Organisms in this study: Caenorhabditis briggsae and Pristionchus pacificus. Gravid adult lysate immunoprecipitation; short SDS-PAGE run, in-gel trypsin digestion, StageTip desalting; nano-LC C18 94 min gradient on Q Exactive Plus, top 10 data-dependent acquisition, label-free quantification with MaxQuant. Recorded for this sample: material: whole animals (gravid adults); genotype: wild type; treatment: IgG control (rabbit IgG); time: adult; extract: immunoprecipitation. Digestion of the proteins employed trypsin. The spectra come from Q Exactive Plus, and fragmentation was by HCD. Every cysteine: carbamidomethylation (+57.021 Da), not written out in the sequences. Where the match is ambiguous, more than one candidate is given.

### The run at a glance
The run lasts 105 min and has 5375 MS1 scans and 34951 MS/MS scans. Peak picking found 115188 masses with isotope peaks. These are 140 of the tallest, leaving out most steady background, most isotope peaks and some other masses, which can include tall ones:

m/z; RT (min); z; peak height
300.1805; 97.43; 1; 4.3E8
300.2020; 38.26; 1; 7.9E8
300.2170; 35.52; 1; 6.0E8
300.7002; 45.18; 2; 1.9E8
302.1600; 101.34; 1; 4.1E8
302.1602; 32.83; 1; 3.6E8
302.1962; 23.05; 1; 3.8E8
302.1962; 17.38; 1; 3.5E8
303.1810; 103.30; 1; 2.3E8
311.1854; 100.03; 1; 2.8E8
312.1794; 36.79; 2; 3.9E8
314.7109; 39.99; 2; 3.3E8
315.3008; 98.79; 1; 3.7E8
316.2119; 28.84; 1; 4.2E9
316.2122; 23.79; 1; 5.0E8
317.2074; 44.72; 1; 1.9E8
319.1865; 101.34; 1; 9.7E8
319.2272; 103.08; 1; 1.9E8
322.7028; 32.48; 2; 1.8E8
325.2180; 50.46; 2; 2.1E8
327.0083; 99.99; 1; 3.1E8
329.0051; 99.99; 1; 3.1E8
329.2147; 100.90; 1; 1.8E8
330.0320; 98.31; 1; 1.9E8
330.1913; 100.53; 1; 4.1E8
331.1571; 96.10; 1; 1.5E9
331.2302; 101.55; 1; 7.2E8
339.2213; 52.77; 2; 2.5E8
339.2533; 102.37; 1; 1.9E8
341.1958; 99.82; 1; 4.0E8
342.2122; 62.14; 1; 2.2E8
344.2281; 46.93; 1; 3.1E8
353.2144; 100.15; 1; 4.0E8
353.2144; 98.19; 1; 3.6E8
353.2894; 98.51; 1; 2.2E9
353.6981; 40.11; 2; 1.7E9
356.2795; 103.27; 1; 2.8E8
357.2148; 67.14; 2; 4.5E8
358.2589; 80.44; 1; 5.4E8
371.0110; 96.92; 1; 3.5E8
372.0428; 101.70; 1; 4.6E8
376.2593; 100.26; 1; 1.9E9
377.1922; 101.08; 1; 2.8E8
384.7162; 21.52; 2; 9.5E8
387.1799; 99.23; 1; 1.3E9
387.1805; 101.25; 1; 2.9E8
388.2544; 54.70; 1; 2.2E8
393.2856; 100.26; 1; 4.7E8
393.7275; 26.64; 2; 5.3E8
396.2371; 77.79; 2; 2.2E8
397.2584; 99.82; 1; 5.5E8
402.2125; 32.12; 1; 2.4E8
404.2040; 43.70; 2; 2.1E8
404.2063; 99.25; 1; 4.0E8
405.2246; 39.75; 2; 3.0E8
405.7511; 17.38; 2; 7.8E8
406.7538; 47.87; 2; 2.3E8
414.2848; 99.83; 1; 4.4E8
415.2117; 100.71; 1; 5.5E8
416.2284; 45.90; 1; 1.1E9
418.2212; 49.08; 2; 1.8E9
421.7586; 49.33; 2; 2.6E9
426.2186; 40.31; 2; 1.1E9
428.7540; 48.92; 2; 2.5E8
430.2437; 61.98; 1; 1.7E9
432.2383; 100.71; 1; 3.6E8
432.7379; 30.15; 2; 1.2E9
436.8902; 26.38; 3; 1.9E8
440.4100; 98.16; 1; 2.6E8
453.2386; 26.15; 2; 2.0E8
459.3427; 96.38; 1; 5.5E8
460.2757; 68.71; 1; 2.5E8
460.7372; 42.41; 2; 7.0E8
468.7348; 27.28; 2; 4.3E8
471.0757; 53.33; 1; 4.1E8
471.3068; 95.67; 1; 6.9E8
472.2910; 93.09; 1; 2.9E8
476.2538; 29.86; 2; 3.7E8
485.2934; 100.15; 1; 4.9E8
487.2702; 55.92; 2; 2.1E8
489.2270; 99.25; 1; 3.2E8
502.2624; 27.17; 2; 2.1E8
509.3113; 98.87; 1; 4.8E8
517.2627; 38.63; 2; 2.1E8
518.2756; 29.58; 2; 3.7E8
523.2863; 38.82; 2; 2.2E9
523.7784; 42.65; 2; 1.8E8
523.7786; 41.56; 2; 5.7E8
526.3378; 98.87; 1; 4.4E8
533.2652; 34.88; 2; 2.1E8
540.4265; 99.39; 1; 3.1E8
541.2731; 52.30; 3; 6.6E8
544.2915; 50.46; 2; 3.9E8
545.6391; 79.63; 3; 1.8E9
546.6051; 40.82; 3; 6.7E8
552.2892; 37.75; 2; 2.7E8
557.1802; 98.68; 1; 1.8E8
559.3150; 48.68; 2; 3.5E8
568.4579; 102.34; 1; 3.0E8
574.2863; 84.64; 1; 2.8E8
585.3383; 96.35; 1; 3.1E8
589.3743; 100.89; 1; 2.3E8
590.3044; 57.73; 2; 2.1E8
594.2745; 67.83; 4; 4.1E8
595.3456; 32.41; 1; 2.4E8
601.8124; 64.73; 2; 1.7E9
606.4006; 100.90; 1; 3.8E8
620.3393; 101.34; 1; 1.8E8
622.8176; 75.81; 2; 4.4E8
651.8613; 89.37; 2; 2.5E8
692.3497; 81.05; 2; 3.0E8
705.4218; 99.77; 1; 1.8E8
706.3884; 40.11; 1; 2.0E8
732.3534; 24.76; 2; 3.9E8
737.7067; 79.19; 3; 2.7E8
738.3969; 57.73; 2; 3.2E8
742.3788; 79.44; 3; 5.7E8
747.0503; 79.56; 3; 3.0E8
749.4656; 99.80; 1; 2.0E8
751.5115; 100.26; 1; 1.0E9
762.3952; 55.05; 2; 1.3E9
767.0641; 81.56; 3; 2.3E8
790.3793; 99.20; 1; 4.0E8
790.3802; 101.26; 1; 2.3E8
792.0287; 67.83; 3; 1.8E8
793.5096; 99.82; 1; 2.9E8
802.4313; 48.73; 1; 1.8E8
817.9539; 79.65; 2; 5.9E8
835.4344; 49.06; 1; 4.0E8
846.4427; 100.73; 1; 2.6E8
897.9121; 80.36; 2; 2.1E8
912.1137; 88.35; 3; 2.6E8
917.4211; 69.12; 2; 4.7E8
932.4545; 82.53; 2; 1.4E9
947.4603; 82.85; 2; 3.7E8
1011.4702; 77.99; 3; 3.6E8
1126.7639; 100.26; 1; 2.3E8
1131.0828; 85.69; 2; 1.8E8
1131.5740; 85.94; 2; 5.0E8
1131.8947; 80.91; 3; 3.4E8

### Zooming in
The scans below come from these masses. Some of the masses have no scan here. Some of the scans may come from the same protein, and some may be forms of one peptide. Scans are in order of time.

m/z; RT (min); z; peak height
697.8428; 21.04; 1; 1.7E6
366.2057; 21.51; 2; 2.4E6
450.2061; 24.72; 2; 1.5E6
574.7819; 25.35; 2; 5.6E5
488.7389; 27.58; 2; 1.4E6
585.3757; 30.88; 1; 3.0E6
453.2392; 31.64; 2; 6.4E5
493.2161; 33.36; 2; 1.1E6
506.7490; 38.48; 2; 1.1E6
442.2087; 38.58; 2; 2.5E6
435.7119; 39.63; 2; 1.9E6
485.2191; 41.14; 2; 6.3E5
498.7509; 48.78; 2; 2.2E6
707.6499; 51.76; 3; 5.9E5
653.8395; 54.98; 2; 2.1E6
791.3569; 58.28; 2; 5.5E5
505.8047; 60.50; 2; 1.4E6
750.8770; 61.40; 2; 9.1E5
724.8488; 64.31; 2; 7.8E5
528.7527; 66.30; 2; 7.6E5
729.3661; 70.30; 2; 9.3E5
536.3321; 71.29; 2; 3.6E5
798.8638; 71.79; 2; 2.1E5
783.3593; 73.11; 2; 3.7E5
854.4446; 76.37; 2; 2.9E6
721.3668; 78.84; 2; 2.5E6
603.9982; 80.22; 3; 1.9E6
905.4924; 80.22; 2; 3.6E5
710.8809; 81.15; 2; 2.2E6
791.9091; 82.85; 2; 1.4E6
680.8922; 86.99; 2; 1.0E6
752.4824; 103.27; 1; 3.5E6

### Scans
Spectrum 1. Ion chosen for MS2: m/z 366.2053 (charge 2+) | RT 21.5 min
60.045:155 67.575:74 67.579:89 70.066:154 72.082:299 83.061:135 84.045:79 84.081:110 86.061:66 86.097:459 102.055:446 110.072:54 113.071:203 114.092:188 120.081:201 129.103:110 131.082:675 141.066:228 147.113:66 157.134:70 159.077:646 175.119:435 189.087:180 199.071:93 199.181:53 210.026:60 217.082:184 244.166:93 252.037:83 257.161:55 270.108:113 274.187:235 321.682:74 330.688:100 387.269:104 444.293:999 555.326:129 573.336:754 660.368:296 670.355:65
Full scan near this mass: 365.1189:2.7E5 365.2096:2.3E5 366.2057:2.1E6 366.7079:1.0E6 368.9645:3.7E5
Call: ASEGIVR [almost certain]
Interpreted peaks:
60.045 155 imm S
67.575 74 none
67.579 89 none
70.066 154 none
72.082 299 imm V
83.061 135 none
84.045 79 imm E-H2O
84.081 110 none
86.061 66 none
86.097 459 imm L/I
102.055 446 imm E
110.072 54 none
113.071 203 none
114.092 188 none
120.081 201 none
129.103 110 none
131.082 675 a2
141.066 228 b2-H2O
147.113 66 none
157.134 70 none
159.077 646 b2
175.119 435 y1
189.087 180 int(SE-CO)
199.071 93 int(SE-H2O)
199.181 53 none
210.026 60 none
217.082 184 int(SE)
244.166 93 none
252.037 83 none
257.161 55 y2-NH3
270.108 113 b3-H2O
274.187 235 y2
321.682 74 y6-H2O++
330.688 100 y6++
387.269 104 y3
444.293 999 y4
555.326 129 y5-H2O
573.336 754 y5
660.368 296 y6
670.355 65 none

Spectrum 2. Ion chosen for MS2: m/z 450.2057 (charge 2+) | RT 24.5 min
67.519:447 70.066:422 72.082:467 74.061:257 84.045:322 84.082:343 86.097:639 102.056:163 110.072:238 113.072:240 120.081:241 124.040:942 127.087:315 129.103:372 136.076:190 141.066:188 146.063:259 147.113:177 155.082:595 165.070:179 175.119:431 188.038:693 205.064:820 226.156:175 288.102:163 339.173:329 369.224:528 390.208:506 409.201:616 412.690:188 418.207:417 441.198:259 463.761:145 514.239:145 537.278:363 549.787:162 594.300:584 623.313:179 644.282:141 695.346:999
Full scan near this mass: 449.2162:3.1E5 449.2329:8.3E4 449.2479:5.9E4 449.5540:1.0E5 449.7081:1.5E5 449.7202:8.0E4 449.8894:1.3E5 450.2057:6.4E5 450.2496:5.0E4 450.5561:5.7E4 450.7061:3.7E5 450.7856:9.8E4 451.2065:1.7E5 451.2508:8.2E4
Call: GM(ox)TGFGTGR [almost certain]
Interpreted peaks:
67.519 447 none
70.066 422 none
72.082 467 none
74.061 257 imm T
84.045 322 none
84.082 343 none
86.097 639 none
102.056 163 none
110.072 238 none
113.072 240 none
120.081 241 imm F
124.040 942 none
127.087 315 none
129.103 372 none
136.076 190 none
141.066 188 b2-CH4SO
146.063 259 none
147.113 177 none
155.082 595 none
165.070 179 none
175.119 431 y1
188.038 693 none
205.064 820 b2
226.156 175 none
288.102 163 b3-H2O
339.173 329 y7-H2O++
369.224 528 none
390.208 506 y4
409.201 616 none
412.690 188 y8-H2O++
418.207 417 p-CH4SO++
441.198 259 p-H2O++
463.761 145 none
514.239 145 none
537.278 363 y5
549.787 162 none
594.300 584 y6
623.313 179 none
644.282 141 none
695.346 999 y7

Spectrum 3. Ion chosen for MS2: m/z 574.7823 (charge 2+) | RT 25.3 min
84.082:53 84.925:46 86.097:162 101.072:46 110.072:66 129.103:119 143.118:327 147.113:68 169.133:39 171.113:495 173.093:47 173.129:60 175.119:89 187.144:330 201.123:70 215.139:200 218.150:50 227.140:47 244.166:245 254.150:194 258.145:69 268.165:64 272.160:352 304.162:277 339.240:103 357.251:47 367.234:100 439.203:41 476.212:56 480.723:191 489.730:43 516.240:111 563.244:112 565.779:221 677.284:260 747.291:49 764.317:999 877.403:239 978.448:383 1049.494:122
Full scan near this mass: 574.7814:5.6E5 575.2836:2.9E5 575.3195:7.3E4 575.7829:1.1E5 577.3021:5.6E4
Call: VATLSNSGDER [almost certain]
Interpreted peaks:
84.082 53 none
84.925 46 none
86.097 162 imm L/I
101.072 46 none
110.072 66 none
129.103 119 none
143.118 327 a2
147.113 68 none
169.133 39 none
171.113 495 b2
173.093 47 int(AT)
173.129 60 int(LS-CO)
175.119 89 y1
187.144 330 int(TL-CO)
201.123 70 int(LS)
215.139 200 int(TL)
218.150 50 none
227.140 47 none
244.166 245 a3
254.150 194 b3-H2O
258.145 69 none
268.165 64 none
272.160 352 b3
304.162 277 y2
339.240 103 none
357.251 47 none
367.234 100 b4-H2O
439.203 41 y8++
476.212 56 y4
480.723 191 y9-H2O++
489.730 43 y9++
516.240 111 y10-H2O++
563.244 112 y5
565.779 221 p-H2O++
677.284 260 y6
747.291 49 y7-NH3
764.317 999 y7
877.403 239 y8
978.448 383 y9
1049.494 122 y10

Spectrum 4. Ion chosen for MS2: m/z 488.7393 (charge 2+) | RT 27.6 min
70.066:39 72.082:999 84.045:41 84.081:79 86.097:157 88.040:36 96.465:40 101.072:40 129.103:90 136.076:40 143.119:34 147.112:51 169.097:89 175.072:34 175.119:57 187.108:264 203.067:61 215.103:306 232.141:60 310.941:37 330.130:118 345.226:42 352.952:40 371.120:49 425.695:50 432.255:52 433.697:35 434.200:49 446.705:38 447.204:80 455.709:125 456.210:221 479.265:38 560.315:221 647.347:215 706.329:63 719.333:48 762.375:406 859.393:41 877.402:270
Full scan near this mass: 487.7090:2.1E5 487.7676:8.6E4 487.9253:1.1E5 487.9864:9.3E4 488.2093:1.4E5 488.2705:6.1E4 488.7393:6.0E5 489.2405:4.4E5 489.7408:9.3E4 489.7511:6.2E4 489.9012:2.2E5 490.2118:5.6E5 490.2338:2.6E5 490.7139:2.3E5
Call: VDDSAGSIGR [almost certain]
Interpreted peaks:
70.066 39 none
72.082 999 imm V
84.045 41 none
84.081 79 none
86.097 157 imm L/I
88.040 36 imm D
96.465 40 none
101.072 40 none
129.103 90 none
136.076 40 none
143.119 34 none
147.112 51 none
169.097 89 none
175.072 34 int(DS-CO)
175.119 57 y1
187.108 264 a2
203.067 61 int(DS)
215.103 306 b2
232.141 60 y2
310.941 37 none
330.130 118 b3
345.226 42 y3
352.952 40 none
371.120 49 none
425.695 50 none
432.255 52 y4
433.697 35 none
434.200 49 none
446.705 38 none
447.204 80 none
455.709 125 none
456.210 221 none
479.265 38 none
560.315 221 y6
647.347 215 y7
706.329 63 none
719.333 48 none
762.375 406 y8
859.393 41 y9-H2O
877.402 270 y9

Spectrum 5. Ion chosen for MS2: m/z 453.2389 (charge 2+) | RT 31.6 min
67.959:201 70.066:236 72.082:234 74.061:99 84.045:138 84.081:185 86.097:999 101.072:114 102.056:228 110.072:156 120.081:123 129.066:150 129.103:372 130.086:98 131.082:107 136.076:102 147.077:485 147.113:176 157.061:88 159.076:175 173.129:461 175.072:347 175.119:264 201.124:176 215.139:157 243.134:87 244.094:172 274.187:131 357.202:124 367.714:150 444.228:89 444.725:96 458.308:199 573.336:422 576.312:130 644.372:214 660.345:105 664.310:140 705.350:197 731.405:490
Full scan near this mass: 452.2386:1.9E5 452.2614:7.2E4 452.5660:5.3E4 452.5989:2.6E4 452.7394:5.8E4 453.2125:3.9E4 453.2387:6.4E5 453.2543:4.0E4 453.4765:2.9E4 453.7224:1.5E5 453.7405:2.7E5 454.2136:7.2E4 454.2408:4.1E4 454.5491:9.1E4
Call: SSSADALVR [almost certain]
Interpreted peaks:
67.959 201 none
70.066 236 none
72.082 234 imm V
74.061 99 none
84.045 138 none
84.081 185 none
86.097 999 imm L/I
101.072 114 none
102.056 228 none
110.072 156 none
120.081 123 none
129.066 150 none
129.103 372 none
130.086 98 none
131.082 107 int(SA-CO)
136.076 102 none
147.077 485 a2
147.113 176 none
157.061 88 b2-H2O
159.076 175 int(SA)
173.129 461 none
175.072 347 b2
175.119 264 y1
201.124 176 none
215.139 157 none
243.134 87 none
244.094 172 b3-H2O
274.187 131 y2
357.202 124 y7-H2O++
367.714 150 none
444.228 89 p-H2O++
444.725 96 p-NH3++
458.308 199 y4
573.336 422 y5
576.312 130 none
644.372 214 y6
660.345 105 none
664.310 140 none
705.350 197 none
731.405 490 y7

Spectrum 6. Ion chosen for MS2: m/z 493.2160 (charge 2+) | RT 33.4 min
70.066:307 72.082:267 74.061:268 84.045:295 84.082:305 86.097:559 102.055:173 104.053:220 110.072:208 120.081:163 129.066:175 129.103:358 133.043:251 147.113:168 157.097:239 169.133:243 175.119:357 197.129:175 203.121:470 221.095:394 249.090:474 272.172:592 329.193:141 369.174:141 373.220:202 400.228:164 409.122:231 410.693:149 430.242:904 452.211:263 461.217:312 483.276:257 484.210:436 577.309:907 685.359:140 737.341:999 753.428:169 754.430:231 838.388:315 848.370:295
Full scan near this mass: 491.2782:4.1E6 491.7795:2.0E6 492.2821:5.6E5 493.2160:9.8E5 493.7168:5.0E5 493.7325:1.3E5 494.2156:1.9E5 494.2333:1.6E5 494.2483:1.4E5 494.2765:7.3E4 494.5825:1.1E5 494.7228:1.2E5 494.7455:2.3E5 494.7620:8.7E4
Call: M(ox)TCFGTPR [almost certain]
Interpreted peaks:
70.066 307 imm P
72.082 267 none
74.061 268 imm T
84.045 295 none
84.082 305 none
86.097 559 none
102.055 173 none
104.053 220 imm M
110.072 208 none
120.081 163 imm F
129.066 175 none
129.103 358 none
133.043 251 imm C(cam)
147.113 168 none
157.097 239 none
169.133 243 none
175.119 357 y1
197.129 175 none
203.121 470 none
221.095 394 a2
249.090 474 b2
272.172 592 y2
329.193 141 none
369.174 141 y6++
373.220 202 y3
400.228 164 none
409.122 231 b3
410.693 149 y7-H2O++
430.242 904 y4
452.211 263 none
461.217 312 p-CH4SO++
483.276 257 none
484.210 436 p-H2O++
577.309 907 y5
685.359 140 none
737.341 999 y6
753.428 169 none
754.430 231 none
838.388 315 y7
848.370 295 none

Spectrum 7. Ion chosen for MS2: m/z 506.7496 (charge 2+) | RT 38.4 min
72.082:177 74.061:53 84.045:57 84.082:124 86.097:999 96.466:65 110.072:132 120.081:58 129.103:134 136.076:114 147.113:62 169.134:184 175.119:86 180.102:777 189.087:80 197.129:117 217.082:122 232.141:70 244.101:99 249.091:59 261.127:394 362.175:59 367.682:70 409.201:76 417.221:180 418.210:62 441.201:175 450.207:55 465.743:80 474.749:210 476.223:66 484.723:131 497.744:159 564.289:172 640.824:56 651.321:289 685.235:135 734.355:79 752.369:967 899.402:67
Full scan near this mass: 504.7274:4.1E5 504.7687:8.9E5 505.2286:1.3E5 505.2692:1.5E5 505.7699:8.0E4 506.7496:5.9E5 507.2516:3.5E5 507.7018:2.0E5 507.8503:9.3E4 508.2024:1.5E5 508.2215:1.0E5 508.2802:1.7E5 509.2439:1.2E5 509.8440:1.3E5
Call: LM(ox)TSFGQGR [almost certain]
Interpreted peaks:
72.082 177 none
74.061 53 imm T
84.045 57 imm Q-NH3
84.082 124 none
86.097 999 imm L/I
96.466 65 none
110.072 132 none
120.081 58 imm F
129.103 134 none
136.076 114 none
147.113 62 none
169.134 184 none
175.119 86 y1
180.102 777 none
189.087 80 int(TS)
197.129 117 b2-CH4SO
217.082 122 none
232.141 70 y2
244.101 99 none
249.091 59 int(M(ox)T)
261.127 394 b2
362.175 59 b3
367.682 70 y7-H2O++
409.201 76 none
417.221 180 y4
418.210 62 y8-CH4SO++
441.201 175 y8-H2O++
450.207 55 y8++
465.743 80 none
474.749 210 p-CH4SO++
476.223 66 none
484.723 131 none
497.744 159 p-H2O++
564.289 172 y5
640.824 56 none
651.321 289 y6
685.235 135 none
734.355 79 y7-H2O
752.369 967 y7
899.402 67 y8

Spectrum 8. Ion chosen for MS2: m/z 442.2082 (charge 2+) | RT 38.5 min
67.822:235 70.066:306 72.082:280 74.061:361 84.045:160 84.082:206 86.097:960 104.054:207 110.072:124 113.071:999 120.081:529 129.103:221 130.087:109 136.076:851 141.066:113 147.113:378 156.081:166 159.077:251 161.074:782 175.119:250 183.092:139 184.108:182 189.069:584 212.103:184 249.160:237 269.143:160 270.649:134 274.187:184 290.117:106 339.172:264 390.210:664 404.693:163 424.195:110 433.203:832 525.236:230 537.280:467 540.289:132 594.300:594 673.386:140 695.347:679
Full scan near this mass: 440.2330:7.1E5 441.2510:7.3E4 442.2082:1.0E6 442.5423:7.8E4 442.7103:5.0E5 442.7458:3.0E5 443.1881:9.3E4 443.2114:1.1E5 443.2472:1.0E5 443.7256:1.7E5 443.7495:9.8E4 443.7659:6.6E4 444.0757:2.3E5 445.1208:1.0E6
Compared with scan 2, the neutral mass is about 16.00 Da lighter. Shared peaks include that scan's y1, y4, y5, y6 and y7. Moved by the same mass: scan 2's b2 to 189.069.
Call: GMTGFGTGR [almost certain]
Interpreted peaks:
67.822 235 none
70.066 306 none
72.082 280 none
74.061 361 imm T
84.045 160 none
84.082 206 none
86.097 960 none
104.054 207 imm M
110.072 124 none
113.071 999 none
120.081 529 imm F
129.103 221 none
130.087 109 none
136.076 851 none
141.066 113 int(TG-H2O)
147.113 378 none
156.081 166 none
159.077 251 int(TG)
161.074 782 a2
175.119 250 y1
183.092 139 none
184.108 182 none
189.069 584 b2
212.103 184 none
249.160 237 none
269.143 160 y5++
270.649 134 none
274.187 184 none
290.117 106 b3
339.172 264 y7-H2O++
390.210 664 y4
404.693 163 y8-H2O++
424.195 110 none
433.203 832 p-H2O++
525.236 230 none
537.280 467 y5
540.289 132 none
594.300 594 y6
673.386 140 none
695.347 679 y7

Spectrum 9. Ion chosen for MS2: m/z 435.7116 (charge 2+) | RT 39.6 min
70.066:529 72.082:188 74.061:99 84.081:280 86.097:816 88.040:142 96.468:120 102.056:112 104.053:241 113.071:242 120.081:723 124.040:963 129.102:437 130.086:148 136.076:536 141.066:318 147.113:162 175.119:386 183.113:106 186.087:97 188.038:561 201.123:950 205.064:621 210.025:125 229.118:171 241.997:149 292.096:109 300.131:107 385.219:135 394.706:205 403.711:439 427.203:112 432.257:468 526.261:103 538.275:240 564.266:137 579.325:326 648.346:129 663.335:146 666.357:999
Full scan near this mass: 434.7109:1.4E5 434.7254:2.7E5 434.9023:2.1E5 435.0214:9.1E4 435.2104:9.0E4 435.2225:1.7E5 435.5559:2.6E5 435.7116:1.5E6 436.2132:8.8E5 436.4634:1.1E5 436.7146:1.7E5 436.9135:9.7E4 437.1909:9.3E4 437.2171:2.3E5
Call: GM(ox)SFGSIR [almost certain]
Interpreted peaks:
70.066 529 none
72.082 188 none
74.061 99 none
84.081 280 none
86.097 816 imm L/I
88.040 142 none
96.468 120 none
102.056 112 none
104.053 241 imm M
113.071 242 none
120.081 723 imm F
124.040 963 none
129.102 437 none
130.086 148 none
136.076 536 none
141.066 318 b2-CH4SO
147.113 162 none
175.119 386 y1
183.113 106 none
186.087 97 none
188.038 561 none
201.123 950 none
205.064 621 b2
210.025 125 none
229.118 171 none
241.997 149 none
292.096 109 b3
300.131 107 none
385.219 135 none
394.706 205 none
403.711 439 p-CH4SO++
427.203 112 none
432.257 468 y4
526.261 103 none
538.275 240 none
564.266 137 none
579.325 326 y5
648.346 129 y6-H2O
663.335 146 none
666.357 999 y6

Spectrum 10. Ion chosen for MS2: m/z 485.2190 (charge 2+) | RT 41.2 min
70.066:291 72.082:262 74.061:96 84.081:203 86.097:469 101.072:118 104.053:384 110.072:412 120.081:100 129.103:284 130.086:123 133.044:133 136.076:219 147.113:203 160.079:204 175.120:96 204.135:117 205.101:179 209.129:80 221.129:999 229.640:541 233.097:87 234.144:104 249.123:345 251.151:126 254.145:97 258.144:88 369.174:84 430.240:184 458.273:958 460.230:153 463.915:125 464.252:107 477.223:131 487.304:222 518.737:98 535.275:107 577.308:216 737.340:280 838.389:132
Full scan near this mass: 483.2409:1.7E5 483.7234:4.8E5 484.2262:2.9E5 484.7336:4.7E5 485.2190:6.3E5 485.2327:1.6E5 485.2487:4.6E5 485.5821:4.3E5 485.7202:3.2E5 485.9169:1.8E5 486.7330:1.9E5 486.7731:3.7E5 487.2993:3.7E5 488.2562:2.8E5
Against scan 6, the neutral mass is about 15.99 Da lighter. Recurring here: that scan's y1, y4, y5, y6, y6++ and y7. Moved by the same mass: that scan's b2 to 233.097.
Call: MTCFGTPR [almost certain]
Interpreted peaks:
70.066 291 imm P
72.082 262 none
74.061 96 imm T
84.081 203 none
86.097 469 none
101.072 118 none
104.053 384 imm M
110.072 412 none
120.081 100 imm F
129.103 284 none
130.086 123 none
133.044 133 imm C(cam)
136.076 219 none
147.113 203 none
160.079 204 none
175.120 96 y1
204.135 117 none
205.101 179 a2
209.129 80 none
221.129 999 none
229.640 541 none
233.097 87 b2
234.144 104 none
249.123 345 none
251.151 126 none
254.145 97 none
258.144 88 none
369.174 84 y6++
430.240 184 y4
458.273 958 none
460.230 153 none
463.915 125 none
464.252 107 none
477.223 131 none
487.304 222 none
518.737 98 none
535.275 107 none
577.308 216 y5
737.340 280 y6
838.389 132 y7

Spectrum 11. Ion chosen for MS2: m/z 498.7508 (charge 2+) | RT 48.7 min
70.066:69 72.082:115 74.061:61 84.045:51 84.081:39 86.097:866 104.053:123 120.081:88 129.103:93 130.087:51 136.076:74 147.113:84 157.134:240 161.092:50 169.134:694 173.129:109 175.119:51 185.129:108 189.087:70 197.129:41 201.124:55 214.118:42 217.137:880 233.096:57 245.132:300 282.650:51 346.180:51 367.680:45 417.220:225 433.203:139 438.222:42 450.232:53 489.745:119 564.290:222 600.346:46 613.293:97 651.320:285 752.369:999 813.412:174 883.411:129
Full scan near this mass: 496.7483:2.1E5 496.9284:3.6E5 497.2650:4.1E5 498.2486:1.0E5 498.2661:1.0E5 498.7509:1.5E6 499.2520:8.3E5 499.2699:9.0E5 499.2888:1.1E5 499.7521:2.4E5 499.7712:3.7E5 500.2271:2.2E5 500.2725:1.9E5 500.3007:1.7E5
Relative to scan 7, this peptide measures about 16.00 Da lighter. The peaks in common include scan 7's y1, y4, y5, y6 and y7. Shifted by that mass: scan 7's b2 to 245.132, b3 to 346.180, y8 to 883.411.
Call: LMTSFGQGR [almost certain]
Interpreted peaks:
70.066 69 none
72.082 115 none
74.061 61 imm T
84.045 51 imm Q-NH3
84.081 39 none
86.097 866 imm L/I
104.053 123 imm M
120.081 88 imm F
129.103 93 none
130.087 51 none
136.076 74 none
147.113 84 none
157.134 240 none
161.092 50 int(TS-CO)
169.134 694 none
173.129 109 none
175.119 51 y1
185.129 108 none
189.087 70 int(TS)
197.129 41 none
201.124 55 none
214.118 42 none
217.137 880 a2
233.096 57 int(MT)
245.132 300 b2
282.650 51 y5++
346.180 51 b3
367.680 45 y7-H2O++
417.220 225 y4
433.203 139 none
438.222 42 none
450.232 53 none
489.745 119 p-H2O++
564.290 222 y5
600.346 46 none
613.293 97 none
651.320 285 y6
752.369 999 y7
813.412 174 none
883.411 129 y8

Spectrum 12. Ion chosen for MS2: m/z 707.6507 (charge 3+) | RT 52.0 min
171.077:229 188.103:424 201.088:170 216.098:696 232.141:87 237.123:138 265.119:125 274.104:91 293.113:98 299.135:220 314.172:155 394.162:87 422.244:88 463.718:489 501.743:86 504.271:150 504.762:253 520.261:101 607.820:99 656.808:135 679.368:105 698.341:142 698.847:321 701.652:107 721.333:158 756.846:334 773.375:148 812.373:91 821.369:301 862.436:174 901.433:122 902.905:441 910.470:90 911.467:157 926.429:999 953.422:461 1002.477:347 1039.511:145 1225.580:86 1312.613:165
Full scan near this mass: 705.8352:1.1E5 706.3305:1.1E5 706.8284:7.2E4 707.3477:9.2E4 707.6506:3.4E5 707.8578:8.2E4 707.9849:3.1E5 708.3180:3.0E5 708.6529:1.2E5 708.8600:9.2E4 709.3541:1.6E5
Call: NTTYEAESGELPYEDM(ox)KK [almost certain]
Interpreted peaks:
171.077 229 none
188.103 424 a2
201.088 170 int(EA)
216.098 696 b2
232.141 87 none
237.123 138 int(TY-CO)
265.119 125 int(TY)
274.104 91 int(ESG)
293.113 98 int(YE)
299.135 220 b3-H2O
314.172 155 none
394.162 87 int(TYE)
422.244 88 y3
463.718 489 y7++
501.743 86 none
504.271 150 none
504.762 253 none
520.261 101 y8++
607.820 99 none
656.808 135 y11++
679.368 105 none
698.341 142 none
698.847 321 none
701.652 107 p-H2O+++
721.333 158 y12++
756.846 334 y13++
773.375 148 none
812.373 91 y14-H2O++
821.369 301 y14++
862.436 174 y7-CH4SO
901.433 122 none
902.905 441 y15++
910.470 90 none
911.467 157 none
926.429 999 y7
953.422 461 y16++
1002.477 347 none
1039.511 145 y8
1225.580 86 y10
1312.613 165 y11

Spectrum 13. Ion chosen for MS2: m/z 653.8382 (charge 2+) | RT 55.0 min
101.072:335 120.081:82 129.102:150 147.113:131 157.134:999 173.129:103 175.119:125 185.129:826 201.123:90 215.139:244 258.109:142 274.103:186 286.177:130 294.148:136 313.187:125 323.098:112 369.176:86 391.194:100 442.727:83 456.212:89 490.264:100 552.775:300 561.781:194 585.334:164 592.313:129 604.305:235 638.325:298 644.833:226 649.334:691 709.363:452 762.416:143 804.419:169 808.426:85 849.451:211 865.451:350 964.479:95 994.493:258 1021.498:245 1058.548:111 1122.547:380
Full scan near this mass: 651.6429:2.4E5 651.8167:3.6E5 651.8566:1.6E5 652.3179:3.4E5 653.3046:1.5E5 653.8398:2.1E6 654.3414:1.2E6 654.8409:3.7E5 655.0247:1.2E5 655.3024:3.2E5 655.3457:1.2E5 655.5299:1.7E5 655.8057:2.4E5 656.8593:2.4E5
Call: ALQEGVAGASTFR [highly likely]
Interpreted peaks:
101.072 335 imm Q
120.081 82 imm F
129.102 150 none
147.113 131 none
157.134 999 a2
173.129 103 none
175.119 125 y1
185.129 826 b2
201.123 90 none
215.139 244 none
258.109 142 int(QE)
274.103 186 none
286.177 130 none
294.148 136 none
313.187 125 b3
323.098 112 none
369.176 86 none
391.194 100 none
442.727 83 none
456.212 89 none
490.264 100 none
552.775 300 y11-H2O++
561.781 194 y11++
585.334 164 none
592.313 129 none
604.305 235 none
638.325 298 y6
644.833 226 p-H2O++
649.334 691 none
709.363 452 y7
762.416 143 none
804.419 169 none
808.426 85 y8
849.451 211 none
865.451 350 y9
964.479 95 none
994.493 258 y10
1021.498 245 none
1058.548 111 none
1122.547 380 y11

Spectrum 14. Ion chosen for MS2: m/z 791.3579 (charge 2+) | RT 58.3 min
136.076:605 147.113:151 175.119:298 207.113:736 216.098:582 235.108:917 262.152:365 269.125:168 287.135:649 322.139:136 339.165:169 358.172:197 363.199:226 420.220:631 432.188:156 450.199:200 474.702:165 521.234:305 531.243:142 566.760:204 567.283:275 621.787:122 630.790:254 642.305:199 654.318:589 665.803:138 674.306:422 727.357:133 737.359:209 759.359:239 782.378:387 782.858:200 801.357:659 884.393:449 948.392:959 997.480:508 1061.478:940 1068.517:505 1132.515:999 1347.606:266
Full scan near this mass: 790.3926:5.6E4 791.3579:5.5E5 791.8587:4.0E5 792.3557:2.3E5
Call: YASQALM(ox)M(ox)SFGTSR [almost certain]
Interpreted peaks:
136.076 605 imm Y
147.113 151 none
175.119 298 y1
207.113 736 a2
216.098 582 int(SQ)
235.108 917 b2
262.152 365 y2
269.125 168 int(ASQ-H2O)
287.135 649 int(ASQ)
322.139 136 b3
339.165 169 none
358.172 197 int(ASQA)
363.199 226 y3
420.220 631 y4
432.188 156 b4-H2O
450.199 200 b4
474.702 165 y8++
521.234 305 b5
531.243 142 y9++
566.760 204 y10++
567.283 275 y5
621.787 122 y11-H2O++
630.790 254 y11++
642.305 199 y12-CH4SO++
654.318 589 y6
665.803 138 none
674.306 422 y12++
727.357 133 none
737.359 209 y7-CH4SO
759.359 239 p-CH4SO++
782.378 387 none
782.858 200 none
801.357 659 y7
884.393 449 y8-CH4SO
948.392 959 y8
997.480 508 y9-CH4SO
1061.478 940 y9
1068.517 505 y10-CH4SO
1132.515 999 y10
1347.606 266 y12

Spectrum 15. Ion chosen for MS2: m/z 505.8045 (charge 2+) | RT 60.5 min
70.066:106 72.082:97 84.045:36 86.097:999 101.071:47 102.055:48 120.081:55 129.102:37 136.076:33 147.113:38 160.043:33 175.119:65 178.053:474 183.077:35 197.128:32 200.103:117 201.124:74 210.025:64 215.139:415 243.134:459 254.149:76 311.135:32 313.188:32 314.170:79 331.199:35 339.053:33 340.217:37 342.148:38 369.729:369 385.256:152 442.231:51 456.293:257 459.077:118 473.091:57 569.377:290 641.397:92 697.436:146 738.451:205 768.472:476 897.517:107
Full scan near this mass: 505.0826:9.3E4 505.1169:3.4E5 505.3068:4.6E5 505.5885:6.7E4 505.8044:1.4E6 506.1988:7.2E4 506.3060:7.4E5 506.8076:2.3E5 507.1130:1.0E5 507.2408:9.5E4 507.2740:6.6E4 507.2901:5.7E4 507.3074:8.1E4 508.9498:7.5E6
Call: IEAQLAPLR [almost certain]
Interpreted peaks:
70.066 106 imm P
72.082 97 none
84.045 36 imm E-H2O
86.097 999 imm L/I
101.071 47 imm Q
102.055 48 imm E
120.081 55 none
129.102 37 none
136.076 33 none
147.113 38 none
160.043 33 none
175.119 65 y1
178.053 474 none
183.077 35 none
197.128 32 none
200.103 117 int(AQ)
201.124 74 none
210.025 64 none
215.139 415 a2
243.134 459 b2
254.149 76 none
311.135 32 none
313.188 32 int(AQL)
314.170 79 b3
331.199 35 none
339.053 33 none
340.217 37 none
342.148 38 none
369.729 369 none
385.256 152 y3
442.231 51 b4
456.293 257 y4
459.077 118 none
473.091 57 none
569.377 290 y5
641.397 92 none
697.436 146 y6
738.451 205 none
768.472 476 y7
897.517 107 y8

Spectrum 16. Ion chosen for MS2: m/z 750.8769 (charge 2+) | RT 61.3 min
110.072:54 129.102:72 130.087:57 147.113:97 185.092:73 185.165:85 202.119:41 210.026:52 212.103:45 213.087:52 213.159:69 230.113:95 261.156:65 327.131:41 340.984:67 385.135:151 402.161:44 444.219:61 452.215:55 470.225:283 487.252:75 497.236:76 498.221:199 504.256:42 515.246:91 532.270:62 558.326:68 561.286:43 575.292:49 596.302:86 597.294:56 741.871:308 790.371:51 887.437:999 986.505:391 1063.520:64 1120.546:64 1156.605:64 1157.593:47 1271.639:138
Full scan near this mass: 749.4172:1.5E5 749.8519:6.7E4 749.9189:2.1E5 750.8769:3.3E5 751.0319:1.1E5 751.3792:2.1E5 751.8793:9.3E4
Call: QTDGIVPSQAGWNK [almost certain]
Interpreted peaks:
110.072 54 none
129.102 72 y1-H2O
130.087 57 y1-NH3
147.113 97 y1
185.092 73 int(PS)
185.165 85 int(IV-CO)
202.119 41 a2
210.026 52 none
212.103 45 b2-H2O
213.087 52 b2-NH3
213.159 69 int(IV)
230.113 95 b2
261.156 65 y2
327.131 41 b3-H2O
340.984 67 none
385.135 151 b4-NH3
402.161 44 b4
444.219 61 y8++
452.215 55 none
470.225 283 none
487.252 75 a5
497.236 76 b5-H2O
498.221 199 b5-NH3
504.256 42 y4
515.246 91 b5
532.270 62 none
558.326 68 none
561.286 43 none
575.292 49 y5
596.302 86 b6-H2O
597.294 56 none
741.871 308 p-H2O++
790.371 51 none
887.437 999 y8
986.505 391 y9
1063.520 64 none
1120.546 64 none
1156.605 64 y11
1157.593 47 none
1271.639 138 y12

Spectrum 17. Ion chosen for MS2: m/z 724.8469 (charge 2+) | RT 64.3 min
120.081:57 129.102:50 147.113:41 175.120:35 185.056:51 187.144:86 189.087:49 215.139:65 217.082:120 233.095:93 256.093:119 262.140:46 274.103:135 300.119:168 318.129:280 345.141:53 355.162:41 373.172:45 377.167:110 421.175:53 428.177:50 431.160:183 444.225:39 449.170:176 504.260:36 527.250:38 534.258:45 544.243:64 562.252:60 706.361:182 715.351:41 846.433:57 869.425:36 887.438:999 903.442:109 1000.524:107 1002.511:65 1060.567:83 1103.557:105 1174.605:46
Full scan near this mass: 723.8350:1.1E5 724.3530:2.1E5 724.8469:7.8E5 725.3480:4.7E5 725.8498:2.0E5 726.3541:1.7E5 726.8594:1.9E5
Call: SETMIPSQAGWNK [almost certain]
Interpreted peaks:
120.081 57 none
129.102 50 y1-H2O
147.113 41 y1
175.120 35 none
185.056 51 none
187.144 86 none
189.087 49 a2
215.139 65 none
217.082 120 b2
233.095 93 int(TM)
256.093 119 none
262.140 46 none
274.103 135 none
300.119 168 b3-H2O
318.129 280 b3
345.141 53 none
355.162 41 none
373.172 45 none
377.167 110 none
421.175 53 a4
428.177 50 none
431.160 183 b4-H2O
444.225 39 y8++
449.170 176 b4
504.260 36 y4
527.250 38 none
534.258 45 a5
544.243 64 b5-H2O
562.252 60 b5
706.361 182 none
715.351 41 none
846.433 57 none
869.425 36 y8-H2O
887.438 999 y8
903.442 109 none
1000.524 107 y9
1002.511 65 none
1060.567 83 none
1103.557 105 none
1174.605 46 none

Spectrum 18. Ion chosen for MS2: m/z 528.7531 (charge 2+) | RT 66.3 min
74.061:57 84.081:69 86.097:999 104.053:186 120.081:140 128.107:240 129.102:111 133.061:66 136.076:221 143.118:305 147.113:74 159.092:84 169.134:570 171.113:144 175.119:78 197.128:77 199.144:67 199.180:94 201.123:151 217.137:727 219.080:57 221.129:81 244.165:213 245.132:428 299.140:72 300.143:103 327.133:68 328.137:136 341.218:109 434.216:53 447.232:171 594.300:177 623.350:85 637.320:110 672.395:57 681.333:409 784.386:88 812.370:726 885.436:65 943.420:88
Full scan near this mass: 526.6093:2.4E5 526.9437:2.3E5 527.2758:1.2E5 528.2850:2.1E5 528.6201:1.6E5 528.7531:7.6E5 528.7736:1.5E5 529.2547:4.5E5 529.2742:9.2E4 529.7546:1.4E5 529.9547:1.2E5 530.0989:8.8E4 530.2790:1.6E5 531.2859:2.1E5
Call: LMMSFGTNR [almost certain]
Interpreted peaks:
74.061 57 imm T
84.081 69 none
86.097 999 imm L/I
104.053 186 imm M
120.081 140 imm F
128.107 240 none
129.102 111 none
133.061 66 none
136.076 221 none
143.118 305 none
147.113 74 none
159.092 84 none
169.134 570 none
171.113 144 none
175.119 78 y1
197.128 77 none
199.144 67 none
199.180 94 none
201.123 151 none
217.137 727 a2
219.080 57 int(MS)
221.129 81 none
244.165 213 none
245.132 428 b2
299.140 72 none
300.143 103 none
327.133 68 none
328.137 136 none
341.218 109 none
434.216 53 none
447.232 171 y4
594.300 177 y5
623.350 85 none
637.320 110 none
672.395 57 none
681.333 409 y6
784.386 88 none
812.370 726 y7
885.436 65 none
943.420 88 y8

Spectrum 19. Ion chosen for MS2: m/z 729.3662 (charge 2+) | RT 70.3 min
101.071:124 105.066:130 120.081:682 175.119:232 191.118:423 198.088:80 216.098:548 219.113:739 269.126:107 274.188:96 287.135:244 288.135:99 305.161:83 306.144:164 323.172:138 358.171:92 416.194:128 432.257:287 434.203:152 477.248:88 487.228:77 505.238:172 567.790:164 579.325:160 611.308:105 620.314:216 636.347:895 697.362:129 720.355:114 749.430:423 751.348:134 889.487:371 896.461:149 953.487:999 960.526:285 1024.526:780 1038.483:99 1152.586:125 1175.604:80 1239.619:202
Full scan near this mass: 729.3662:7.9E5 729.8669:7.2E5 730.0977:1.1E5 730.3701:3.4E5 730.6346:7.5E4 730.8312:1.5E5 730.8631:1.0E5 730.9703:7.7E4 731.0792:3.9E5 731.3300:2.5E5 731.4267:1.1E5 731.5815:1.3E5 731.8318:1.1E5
Call: FASQAGM(ox)IGFGTVR [almost certain]
Interpreted peaks:
101.071 124 imm Q
105.066 130 none
120.081 682 imm F
175.119 232 y1
191.118 423 a2
198.088 80 int(SQ-H2O)
216.098 548 int(SQ)
219.113 739 b2
269.126 107 int(ASQ-H2O)
274.188 96 y2
287.135 244 int(ASQ)
288.135 99 b3-H2O
305.161 83 none
306.144 164 b3
323.172 138 none
358.171 92 int(ASQA)
416.194 128 b4-H2O
432.257 287 y4
434.203 152 b4
477.248 88 y9++
487.228 77 b5-H2O
505.238 172 b5
567.790 164 y11-H2O++
579.325 160 y5
611.308 105 y12-H2O++
620.314 216 y12++
636.347 895 y6
697.362 129 p-CH4SO++
720.355 114 p-H2O++
749.430 423 y7
751.348 134 none
889.487 371 y9-CH4SO
896.461 149 y8
953.487 999 y9
960.526 285 y10-CH4SO
1024.526 780 y10
1038.483 99 none
1152.586 125 y11
1175.604 80 none
1239.619 202 y12

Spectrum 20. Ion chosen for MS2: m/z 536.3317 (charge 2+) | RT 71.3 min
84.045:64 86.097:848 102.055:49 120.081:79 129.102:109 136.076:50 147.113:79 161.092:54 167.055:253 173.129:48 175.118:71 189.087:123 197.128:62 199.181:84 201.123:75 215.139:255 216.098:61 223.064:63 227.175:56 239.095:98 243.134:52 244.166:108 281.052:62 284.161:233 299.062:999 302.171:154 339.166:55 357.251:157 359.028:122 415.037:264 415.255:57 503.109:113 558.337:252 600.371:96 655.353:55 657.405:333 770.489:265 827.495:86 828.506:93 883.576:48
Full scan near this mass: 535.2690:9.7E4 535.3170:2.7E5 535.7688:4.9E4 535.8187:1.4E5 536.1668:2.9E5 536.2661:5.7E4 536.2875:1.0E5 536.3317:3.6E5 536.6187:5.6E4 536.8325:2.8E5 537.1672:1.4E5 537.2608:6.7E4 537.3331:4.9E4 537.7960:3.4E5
Call: TSIIVGNVIR [highly likely]
Interpreted peaks:
84.045 64 none
86.097 848 imm L/I
102.055 49 none
120.081 79 none
129.102 109 none
136.076 50 none
147.113 79 none
161.092 54 a2
167.055 253 none
173.129 48 none
175.118 71 y1
189.087 123 b2
197.128 62 none
199.181 84 none
201.123 75 none
215.139 255 none
216.098 61 none
223.064 63 none
227.175 56 none
239.095 98 none
243.134 52 none
244.166 108 none
281.052 62 none
284.161 233 b3-H2O
299.062 999 none
302.171 154 b3
339.166 55 none
357.251 157 none
359.028 122 none
415.037 264 none
415.255 57 b4
503.109 113 none
558.337 252 y5
600.371 96 none
655.353 55 none
657.405 333 y6
770.489 265 y7
827.495 86 none
828.506 93 none
883.576 48 y8

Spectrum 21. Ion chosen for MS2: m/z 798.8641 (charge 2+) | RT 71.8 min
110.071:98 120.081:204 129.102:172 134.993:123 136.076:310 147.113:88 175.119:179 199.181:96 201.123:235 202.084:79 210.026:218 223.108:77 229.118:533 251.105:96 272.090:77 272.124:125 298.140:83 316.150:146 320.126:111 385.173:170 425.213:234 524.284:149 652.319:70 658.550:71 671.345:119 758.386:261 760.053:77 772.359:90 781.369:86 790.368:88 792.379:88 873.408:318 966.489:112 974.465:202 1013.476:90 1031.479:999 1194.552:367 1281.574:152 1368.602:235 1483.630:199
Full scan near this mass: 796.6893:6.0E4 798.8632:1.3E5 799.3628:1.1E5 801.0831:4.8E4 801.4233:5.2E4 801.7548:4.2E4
Call: IDSSYGTDSFVSYR [almost certain]
Interpreted peaks:
110.071 98 none
120.081 204 imm F
129.102 172 none
134.993 123 none
136.076 310 imm Y
147.113 88 none
175.119 179 y1
199.181 96 none
201.123 235 a2
202.084 79 none
210.026 218 none
223.108 77 none
229.118 533 b2
251.105 96 none
272.090 77 none
272.124 125 none
298.140 83 b3-H2O
316.150 146 b3
320.126 111 none
385.173 170 b4-H2O
425.213 234 y3
524.284 149 y4
652.319 70 none
658.550 71 none
671.345 119 y5
758.386 261 y6
760.053 77 none
772.359 90 none
781.369 86 none
790.368 88 none
792.379 88 none
873.408 318 y7
966.489 112 none
974.465 202 y8
1013.476 90 y9-H2O
1031.479 999 y9
1194.552 367 y10
1281.574 152 y11
1368.602 235 y12
1483.630 199 y13

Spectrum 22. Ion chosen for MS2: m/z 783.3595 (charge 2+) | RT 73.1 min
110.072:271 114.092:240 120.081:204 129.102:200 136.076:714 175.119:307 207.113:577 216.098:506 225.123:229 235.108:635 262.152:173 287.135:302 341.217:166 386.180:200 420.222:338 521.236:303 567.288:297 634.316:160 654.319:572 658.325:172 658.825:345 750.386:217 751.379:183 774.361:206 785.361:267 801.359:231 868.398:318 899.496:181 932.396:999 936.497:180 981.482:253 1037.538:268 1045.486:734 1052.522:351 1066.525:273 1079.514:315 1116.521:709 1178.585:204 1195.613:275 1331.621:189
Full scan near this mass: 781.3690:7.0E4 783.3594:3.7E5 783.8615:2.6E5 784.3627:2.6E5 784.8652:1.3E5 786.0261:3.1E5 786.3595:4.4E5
Against scan 14, the neutral mass is about 16.00 Da lighter. The peaks in common include scan 14's b2, b5, y1, y2, y4, y5, y6 and y7. Moved by the same mass: scan 14's y8 to 932.396, y9 to 1045.486, y10 to 1116.521, y12 to 1331.621.
Call: YASQALMM(ox)SFGTSR [about even]; YASQALM(ox)MSFGTSR [about even]
The peaks do not settle the modification site.
Interpreted peaks for the first candidate:
110.072 271 none
114.092 240 none
120.081 204 imm F
129.102 200 none
136.076 714 imm Y
175.119 307 y1
207.113 577 a2
216.098 506 int(SQ)
225.123 229 none
235.108 635 b2
262.152 173 y2
287.135 302 int(ASQ)
341.217 166 none
386.180 200 none
420.222 338 y4
521.236 303 b5
567.288 297 y5
634.316 160 b6
654.319 572 y6
658.325 172 none
658.825 345 none
750.386 217 none
751.379 183 none
774.361 206 p-H2O++
785.361 267 none
801.359 231 y7
868.398 318 y8-CH4SO
899.496 181 none
932.396 999 y8
936.497 180 none
981.482 253 y9-CH4SO
1037.538 268 none
1045.486 734 y9
1052.522 351 y10-CH4SO
1066.525 273 none
1079.514 315 none
1116.521 709 y10
1178.585 204 none
1195.613 275 none
1331.621 189 y12

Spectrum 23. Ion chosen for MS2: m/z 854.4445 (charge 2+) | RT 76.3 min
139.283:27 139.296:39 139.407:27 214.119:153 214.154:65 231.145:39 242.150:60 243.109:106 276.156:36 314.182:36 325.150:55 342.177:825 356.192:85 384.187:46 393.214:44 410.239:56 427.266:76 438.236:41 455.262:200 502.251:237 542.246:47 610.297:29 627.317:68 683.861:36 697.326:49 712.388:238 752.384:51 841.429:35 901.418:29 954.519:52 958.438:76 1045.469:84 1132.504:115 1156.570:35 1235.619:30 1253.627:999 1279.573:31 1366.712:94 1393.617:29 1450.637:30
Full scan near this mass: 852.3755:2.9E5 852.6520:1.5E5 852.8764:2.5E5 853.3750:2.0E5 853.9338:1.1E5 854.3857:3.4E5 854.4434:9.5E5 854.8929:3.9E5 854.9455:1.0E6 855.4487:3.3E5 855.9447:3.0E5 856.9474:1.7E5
Call: VNQLPSDLEPLPEEK [almost certain]
Interpreted peaks:
139.283 27 none
139.296 39 none
139.407 27 none
214.119 153 b2
214.154 65 int(QL-CO)
231.145 39 none
242.150 60 int(QL)
243.109 106 int(NQ)
276.156 36 y2
314.182 36 a3
325.150 55 b3-NH3
342.177 825 b3
356.192 85 int(NQL)
384.187 46 none
393.214 44 none
410.239 56 none
427.266 76 a4
438.236 41 b4-NH3
455.262 200 b4
502.251 237 y4
542.246 47 int(PSDLE)
610.297 29 none
627.317 68 y11++
683.861 36 y12++
697.326 49 none
712.388 238 y6
752.384 51 none
841.429 35 y7
901.418 29 none
954.519 52 y8
958.438 76 none
1045.469 84 none
1132.504 115 none
1156.570 35 y10
1235.619 30 y11-H2O
1253.627 999 y11
1279.573 31 none
1366.712 94 y12
1393.617 29 none
1450.637 30 none
Likely interfering peptide: GSLGGGFSSGGFSGGSFSR (2+, m/z 854.39): y6 610.297, y7 697.326, y9 901.418, y10 958.438, y11 1045.469, y12 1132.504, y13 1279.573, y15 1393.617, y16 1450.637

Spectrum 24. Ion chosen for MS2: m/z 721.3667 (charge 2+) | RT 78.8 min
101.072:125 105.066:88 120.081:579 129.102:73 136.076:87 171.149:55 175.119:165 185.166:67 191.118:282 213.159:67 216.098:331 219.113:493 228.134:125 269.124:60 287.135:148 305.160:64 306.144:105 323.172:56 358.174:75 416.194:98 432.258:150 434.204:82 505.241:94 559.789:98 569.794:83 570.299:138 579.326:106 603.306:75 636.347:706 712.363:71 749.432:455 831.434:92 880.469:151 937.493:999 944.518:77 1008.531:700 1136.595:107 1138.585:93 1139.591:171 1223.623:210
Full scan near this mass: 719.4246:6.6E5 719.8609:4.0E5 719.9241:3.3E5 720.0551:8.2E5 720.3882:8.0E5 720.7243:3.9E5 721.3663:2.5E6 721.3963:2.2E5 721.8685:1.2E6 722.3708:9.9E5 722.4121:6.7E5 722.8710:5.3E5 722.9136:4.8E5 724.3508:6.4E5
Against scan 19, the neutral mass is about 16.00 Da lighter. Shared peaks include scan 19's b3, b4, b5, y1, y4, y5, y6 and y7. Moved by the same mass: that scan's y8 to 880.469, y9 to 937.493, y10 to 1008.531, y11 to 1136.595, y12 to 1223.623.
Call: FASQAGMIGFGTVR [almost certain]
Interpreted peaks:
101.072 125 imm Q
105.066 88 none
120.081 579 imm F
129.102 73 none
136.076 87 none
171.149 55 none
175.119 165 y1
185.166 67 none
191.118 282 a2
213.159 67 none
216.098 331 int(SQ)
219.113 493 b2
228.134 125 none
269.124 60 int(ASQ-H2O)
287.135 148 int(ASQ)
305.160 64 none
306.144 105 b3
323.172 56 none
358.174 75 int(ASQA)
416.194 98 b4-H2O
432.258 150 y4
434.204 82 b4
505.241 94 b5
559.789 98 y11-H2O++
569.794 83 none
570.299 138 none
579.326 106 y5
603.306 75 y12-H2O++
636.347 706 y6
712.363 71 p-H2O++
749.432 455 y7
831.434 92 none
880.469 151 y8
937.493 999 y9
944.518 77 none
1008.531 700 y10
1136.595 107 y11
1138.585 93 none
1139.591 171 none
1223.623 210 y12

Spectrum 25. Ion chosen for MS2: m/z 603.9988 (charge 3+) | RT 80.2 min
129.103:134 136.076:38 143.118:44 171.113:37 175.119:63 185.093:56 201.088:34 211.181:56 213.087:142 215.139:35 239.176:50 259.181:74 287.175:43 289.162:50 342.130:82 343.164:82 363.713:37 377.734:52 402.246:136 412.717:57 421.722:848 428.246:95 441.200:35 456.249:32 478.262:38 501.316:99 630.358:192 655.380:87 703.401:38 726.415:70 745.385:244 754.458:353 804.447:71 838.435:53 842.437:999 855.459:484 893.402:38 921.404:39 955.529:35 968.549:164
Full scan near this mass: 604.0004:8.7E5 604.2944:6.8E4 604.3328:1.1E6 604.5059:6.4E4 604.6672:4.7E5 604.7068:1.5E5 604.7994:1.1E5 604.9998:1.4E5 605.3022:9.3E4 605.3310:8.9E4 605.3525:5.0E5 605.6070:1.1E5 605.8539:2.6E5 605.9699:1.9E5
Call: VKAENLAEIPDEVLNR [almost certain]
Interpreted peaks:
129.103 134 none
136.076 38 none
143.118 44 none
171.113 37 none
175.119 63 y1
185.093 56 int(PD-CO)
201.088 34 int(AE)
211.181 56 none
213.087 142 int(PD)
215.139 35 none
239.176 50 none
259.181 74 none
287.175 43 none
289.162 50 y2
342.130 82 int(PDE)
343.164 82 none
363.713 37 b7++
377.734 52 none
402.246 136 y3
412.717 57 y7-H2O++
421.722 848 y7++
428.246 95 none
441.200 35 int(PDEV)
456.249 32 int(EVLN)
478.262 38 y8++
501.316 99 y4
630.358 192 y5
655.380 87 b6
703.401 38 none
726.415 70 b7
745.385 244 y6
754.458 353 none
804.447 71 none
838.435 53 b8-NH3
842.437 999 y7
855.459 484 b8
893.402 38 none
921.404 39 none
955.529 35 y8
968.549 164 b9

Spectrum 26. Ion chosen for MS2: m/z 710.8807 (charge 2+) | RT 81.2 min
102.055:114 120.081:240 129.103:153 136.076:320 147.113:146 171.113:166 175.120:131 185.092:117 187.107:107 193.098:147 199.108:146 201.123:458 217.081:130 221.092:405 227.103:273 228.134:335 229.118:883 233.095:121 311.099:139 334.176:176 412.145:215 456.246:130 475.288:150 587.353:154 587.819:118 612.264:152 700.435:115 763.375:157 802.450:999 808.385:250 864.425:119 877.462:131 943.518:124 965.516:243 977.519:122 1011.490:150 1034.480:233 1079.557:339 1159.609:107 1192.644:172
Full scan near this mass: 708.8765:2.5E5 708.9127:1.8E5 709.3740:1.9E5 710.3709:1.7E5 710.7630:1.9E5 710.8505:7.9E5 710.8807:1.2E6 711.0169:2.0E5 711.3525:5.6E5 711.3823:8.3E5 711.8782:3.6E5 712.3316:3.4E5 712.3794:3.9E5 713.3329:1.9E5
Call: unassigned

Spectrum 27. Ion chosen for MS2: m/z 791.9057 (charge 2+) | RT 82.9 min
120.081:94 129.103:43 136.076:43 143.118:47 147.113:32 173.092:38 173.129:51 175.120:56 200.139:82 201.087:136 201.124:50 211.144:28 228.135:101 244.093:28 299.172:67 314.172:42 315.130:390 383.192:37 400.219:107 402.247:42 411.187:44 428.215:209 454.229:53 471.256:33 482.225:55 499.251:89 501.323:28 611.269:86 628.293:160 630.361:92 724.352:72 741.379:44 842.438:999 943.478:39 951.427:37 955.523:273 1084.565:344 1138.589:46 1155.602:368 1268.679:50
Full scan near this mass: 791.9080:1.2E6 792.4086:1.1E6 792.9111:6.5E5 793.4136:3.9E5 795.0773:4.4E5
Against scan 25, the neutral mass is about 227.18 Da lighter. Shared peaks include scan 25's y1, y3, y5, y7 and y8. Shifted by that mass: scan 25's b8 to 628.293 (b6 here), b9 to 741.379 (b7 here).
Call: AENLAEIPDEVLNR [almost certain]
Interpreted peaks:
120.081 94 none
129.103 43 none
136.076 43 none
143.118 47 none
147.113 32 none
173.092 38 a2
173.129 51 none
175.120 56 y1
200.139 82 int(NL-CO)
201.087 136 b2
201.124 50 none
211.144 28 int(IP)
228.135 101 int(NL)
244.093 28 int(EN)
299.172 67 int(NLA)
314.172 42 int(LAE)
315.130 390 b3
383.192 37 none
400.219 107 a4
402.247 42 y3
411.187 44 b4-NH3
428.215 209 b4
454.229 53 none
471.256 33 a5
482.225 55 b5-NH3
499.251 89 b5
501.323 28 none
611.269 86 b6-NH3
628.293 160 b6
630.361 92 y5
724.352 72 b7-NH3
741.379 44 b7
842.438 999 y7
943.478 39 none
951.427 37 none
955.523 273 y8
1084.565 344 y9
1138.589 46 none
1155.602 368 y10
1268.679 50 y11

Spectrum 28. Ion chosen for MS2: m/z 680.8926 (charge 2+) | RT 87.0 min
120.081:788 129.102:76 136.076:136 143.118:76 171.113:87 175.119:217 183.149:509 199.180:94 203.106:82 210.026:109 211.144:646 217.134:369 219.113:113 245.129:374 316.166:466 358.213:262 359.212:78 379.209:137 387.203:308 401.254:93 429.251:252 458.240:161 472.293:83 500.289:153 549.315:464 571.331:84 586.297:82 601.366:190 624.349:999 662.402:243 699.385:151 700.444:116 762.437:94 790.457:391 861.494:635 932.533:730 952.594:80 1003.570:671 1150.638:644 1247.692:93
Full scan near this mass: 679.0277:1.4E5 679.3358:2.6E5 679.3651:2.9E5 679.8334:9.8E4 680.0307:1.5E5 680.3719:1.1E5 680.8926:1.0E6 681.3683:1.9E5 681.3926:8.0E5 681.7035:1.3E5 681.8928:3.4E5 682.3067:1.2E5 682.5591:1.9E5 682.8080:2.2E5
Call: LPFAAAQIGLGFR [almost certain]
Interpreted peaks:
120.081 788 imm F
129.102 76 none
136.076 136 none
143.118 76 int(IG-CO)
171.113 87 int(IG)
175.119 217 y1
183.149 509 a2
199.180 94 none
203.106 82 none
210.026 109 none
211.144 646 b2
217.134 369 int(PF-CO)
219.113 113 int(FA)
245.129 374 int(PF)
316.166 466 int(PFA)
358.213 262 b3
359.212 78 none
379.209 137 y3
387.203 308 int(PFAA)
401.254 93 a4
429.251 252 b4
458.240 161 int(PFAAA)
472.293 83 a5
500.289 153 b5
549.315 464 y5
571.331 84 none
586.297 82 int(PFAAAQ)
601.366 190 none
624.349 999 y12++
662.402 243 y6
699.385 151 b7
700.444 116 none
762.437 94 none
790.457 391 y7
861.494 635 y8
932.533 730 y9
952.594 80 none
1003.570 671 y10
1150.638 644 y11
1247.692 93 y12

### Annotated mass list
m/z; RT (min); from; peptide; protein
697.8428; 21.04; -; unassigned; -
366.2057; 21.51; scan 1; ASEGIVR; Uncharacterized protein (A0A8R1Y9X9)
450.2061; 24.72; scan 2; GM(ox)TGFGTGR; Uncharacterized protein (A0A8R1Y9X9)
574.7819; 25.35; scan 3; VATLSNSGDER; Uncharacterized protein (A0A2A6BPL4)
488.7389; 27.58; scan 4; VDDSAGSIGR; Glycine--tRNA ligase (A0A2A6BB75)
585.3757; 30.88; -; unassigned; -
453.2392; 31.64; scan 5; SSSADALVR; Uncharacterized protein (A0A2A6BPL4)
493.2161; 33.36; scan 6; M(ox)TCFGTPR; Uncharacterized protein (A0A8R1Y9X9)
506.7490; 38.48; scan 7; LM(ox)TSFGQGR; Uncharacterized protein (A0A8R1Y9X9)
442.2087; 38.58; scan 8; GMTGFGTGR; Uncharacterized protein (A0A8R1Y9X9)
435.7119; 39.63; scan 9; GM(ox)SFGSIR; Uncharacterized protein (A0A8R1Y9X9)
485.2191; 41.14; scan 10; MTCFGTPR; Uncharacterized protein (A0A8R1Y9X9)
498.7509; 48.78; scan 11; LMTSFGQGR; Uncharacterized protein (A0A8R1Y9X9)
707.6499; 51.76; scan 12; NTTYEAESGELPYEDM(ox)KK; Uncharacterized protein (A0A8R1Y9X9)
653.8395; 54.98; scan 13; ALQEGVAGASTFR; Uncharacterized protein (A0A2A6BPL4)
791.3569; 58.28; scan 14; YASQALM(ox)M(ox)SFGTSR; Uncharacterized protein (A0A8R1Y9X9)
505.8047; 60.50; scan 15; IEAQLAPLR; Glycine--tRNA ligase (A0A2A6BB75)
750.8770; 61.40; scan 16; QTDGIVPSQAGWNK; Uncharacterized protein (A0A8R1Y9X9)
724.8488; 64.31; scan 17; SETMIPSQAGWNK; Uncharacterized protein (A0A8R1Y9X9)
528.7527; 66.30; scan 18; LMMSFGTNR; Uncharacterized protein (A0A8R1Y9X9)
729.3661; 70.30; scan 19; FASQAGM(ox)IGFGTVR; Uncharacterized protein (A0A8R1Y9X9)
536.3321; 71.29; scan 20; TSIIVGNVIR; Uncharacterized protein (A0A2A6BPL4)
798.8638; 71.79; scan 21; IDSSYGTDSFVSYR; Uncharacterized protein (A0A2A6BPL4)
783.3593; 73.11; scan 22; YASQALMM(ox)SFGTSR (site uncertain); Uncharacterized protein (A0A8R1Y9X9)
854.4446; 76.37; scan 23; VNQLPSDLEPLPEEK; Uncharacterized protein (A0A8R1Y9X9)
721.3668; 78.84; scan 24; FASQAGMIGFGTVR; Uncharacterized protein (A0A8R1Y9X9)
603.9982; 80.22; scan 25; VKAENLAEIPDEVLNR; Uncharacterized protein (A0A8R1Y9X9)
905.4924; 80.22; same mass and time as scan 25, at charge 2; VKAENLAEIPDEVLNR; Uncharacterized protein (A0A8R1Y9X9)
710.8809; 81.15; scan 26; unassigned; -
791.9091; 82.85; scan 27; AENLAEIPDEVLNR; Uncharacterized protein (A0A8R1Y9X9)
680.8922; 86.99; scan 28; LPFAAAQIGLGFR; Glycine--tRNA ligase (A0A2A6BB75)
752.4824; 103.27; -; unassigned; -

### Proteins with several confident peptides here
- Scans 1, 2, 6, 7, 8, 9, 10, 11, 12, 14, 16, 17, 18, 19, 22, 23, 24, 25 and 27: 14 peptides of Uncharacterized protein (WBGene00096231, A0A8R1Y9X9, Pristionchus pacificus). These scans cover residues 351-364, 371-378, 384-399, 418-426, 435-449, 452-458, 466-479, 517-525, 564-572, 600-644 and 650-657 of its 818 residues.
- Scans 3, 5, 13, 20 and 21: 5 peptides of Uncharacterized protein (WBGene00108550, A0A2A6BPL4, Pristionchus pacificus). These scans cover residues 154-167, 209-221, 506-516, 906-915 and 1117-1125 of its 1434 residues.
- Scans 4, 15 and 28: 3 peptides of Glycine--tRNA ligase (WBGene00104913, A0A2A6BB75, Pristionchus pacificus). These scans cover residues 1114-1122, 1373-1385 and 1700-1709 of its 1785 residues.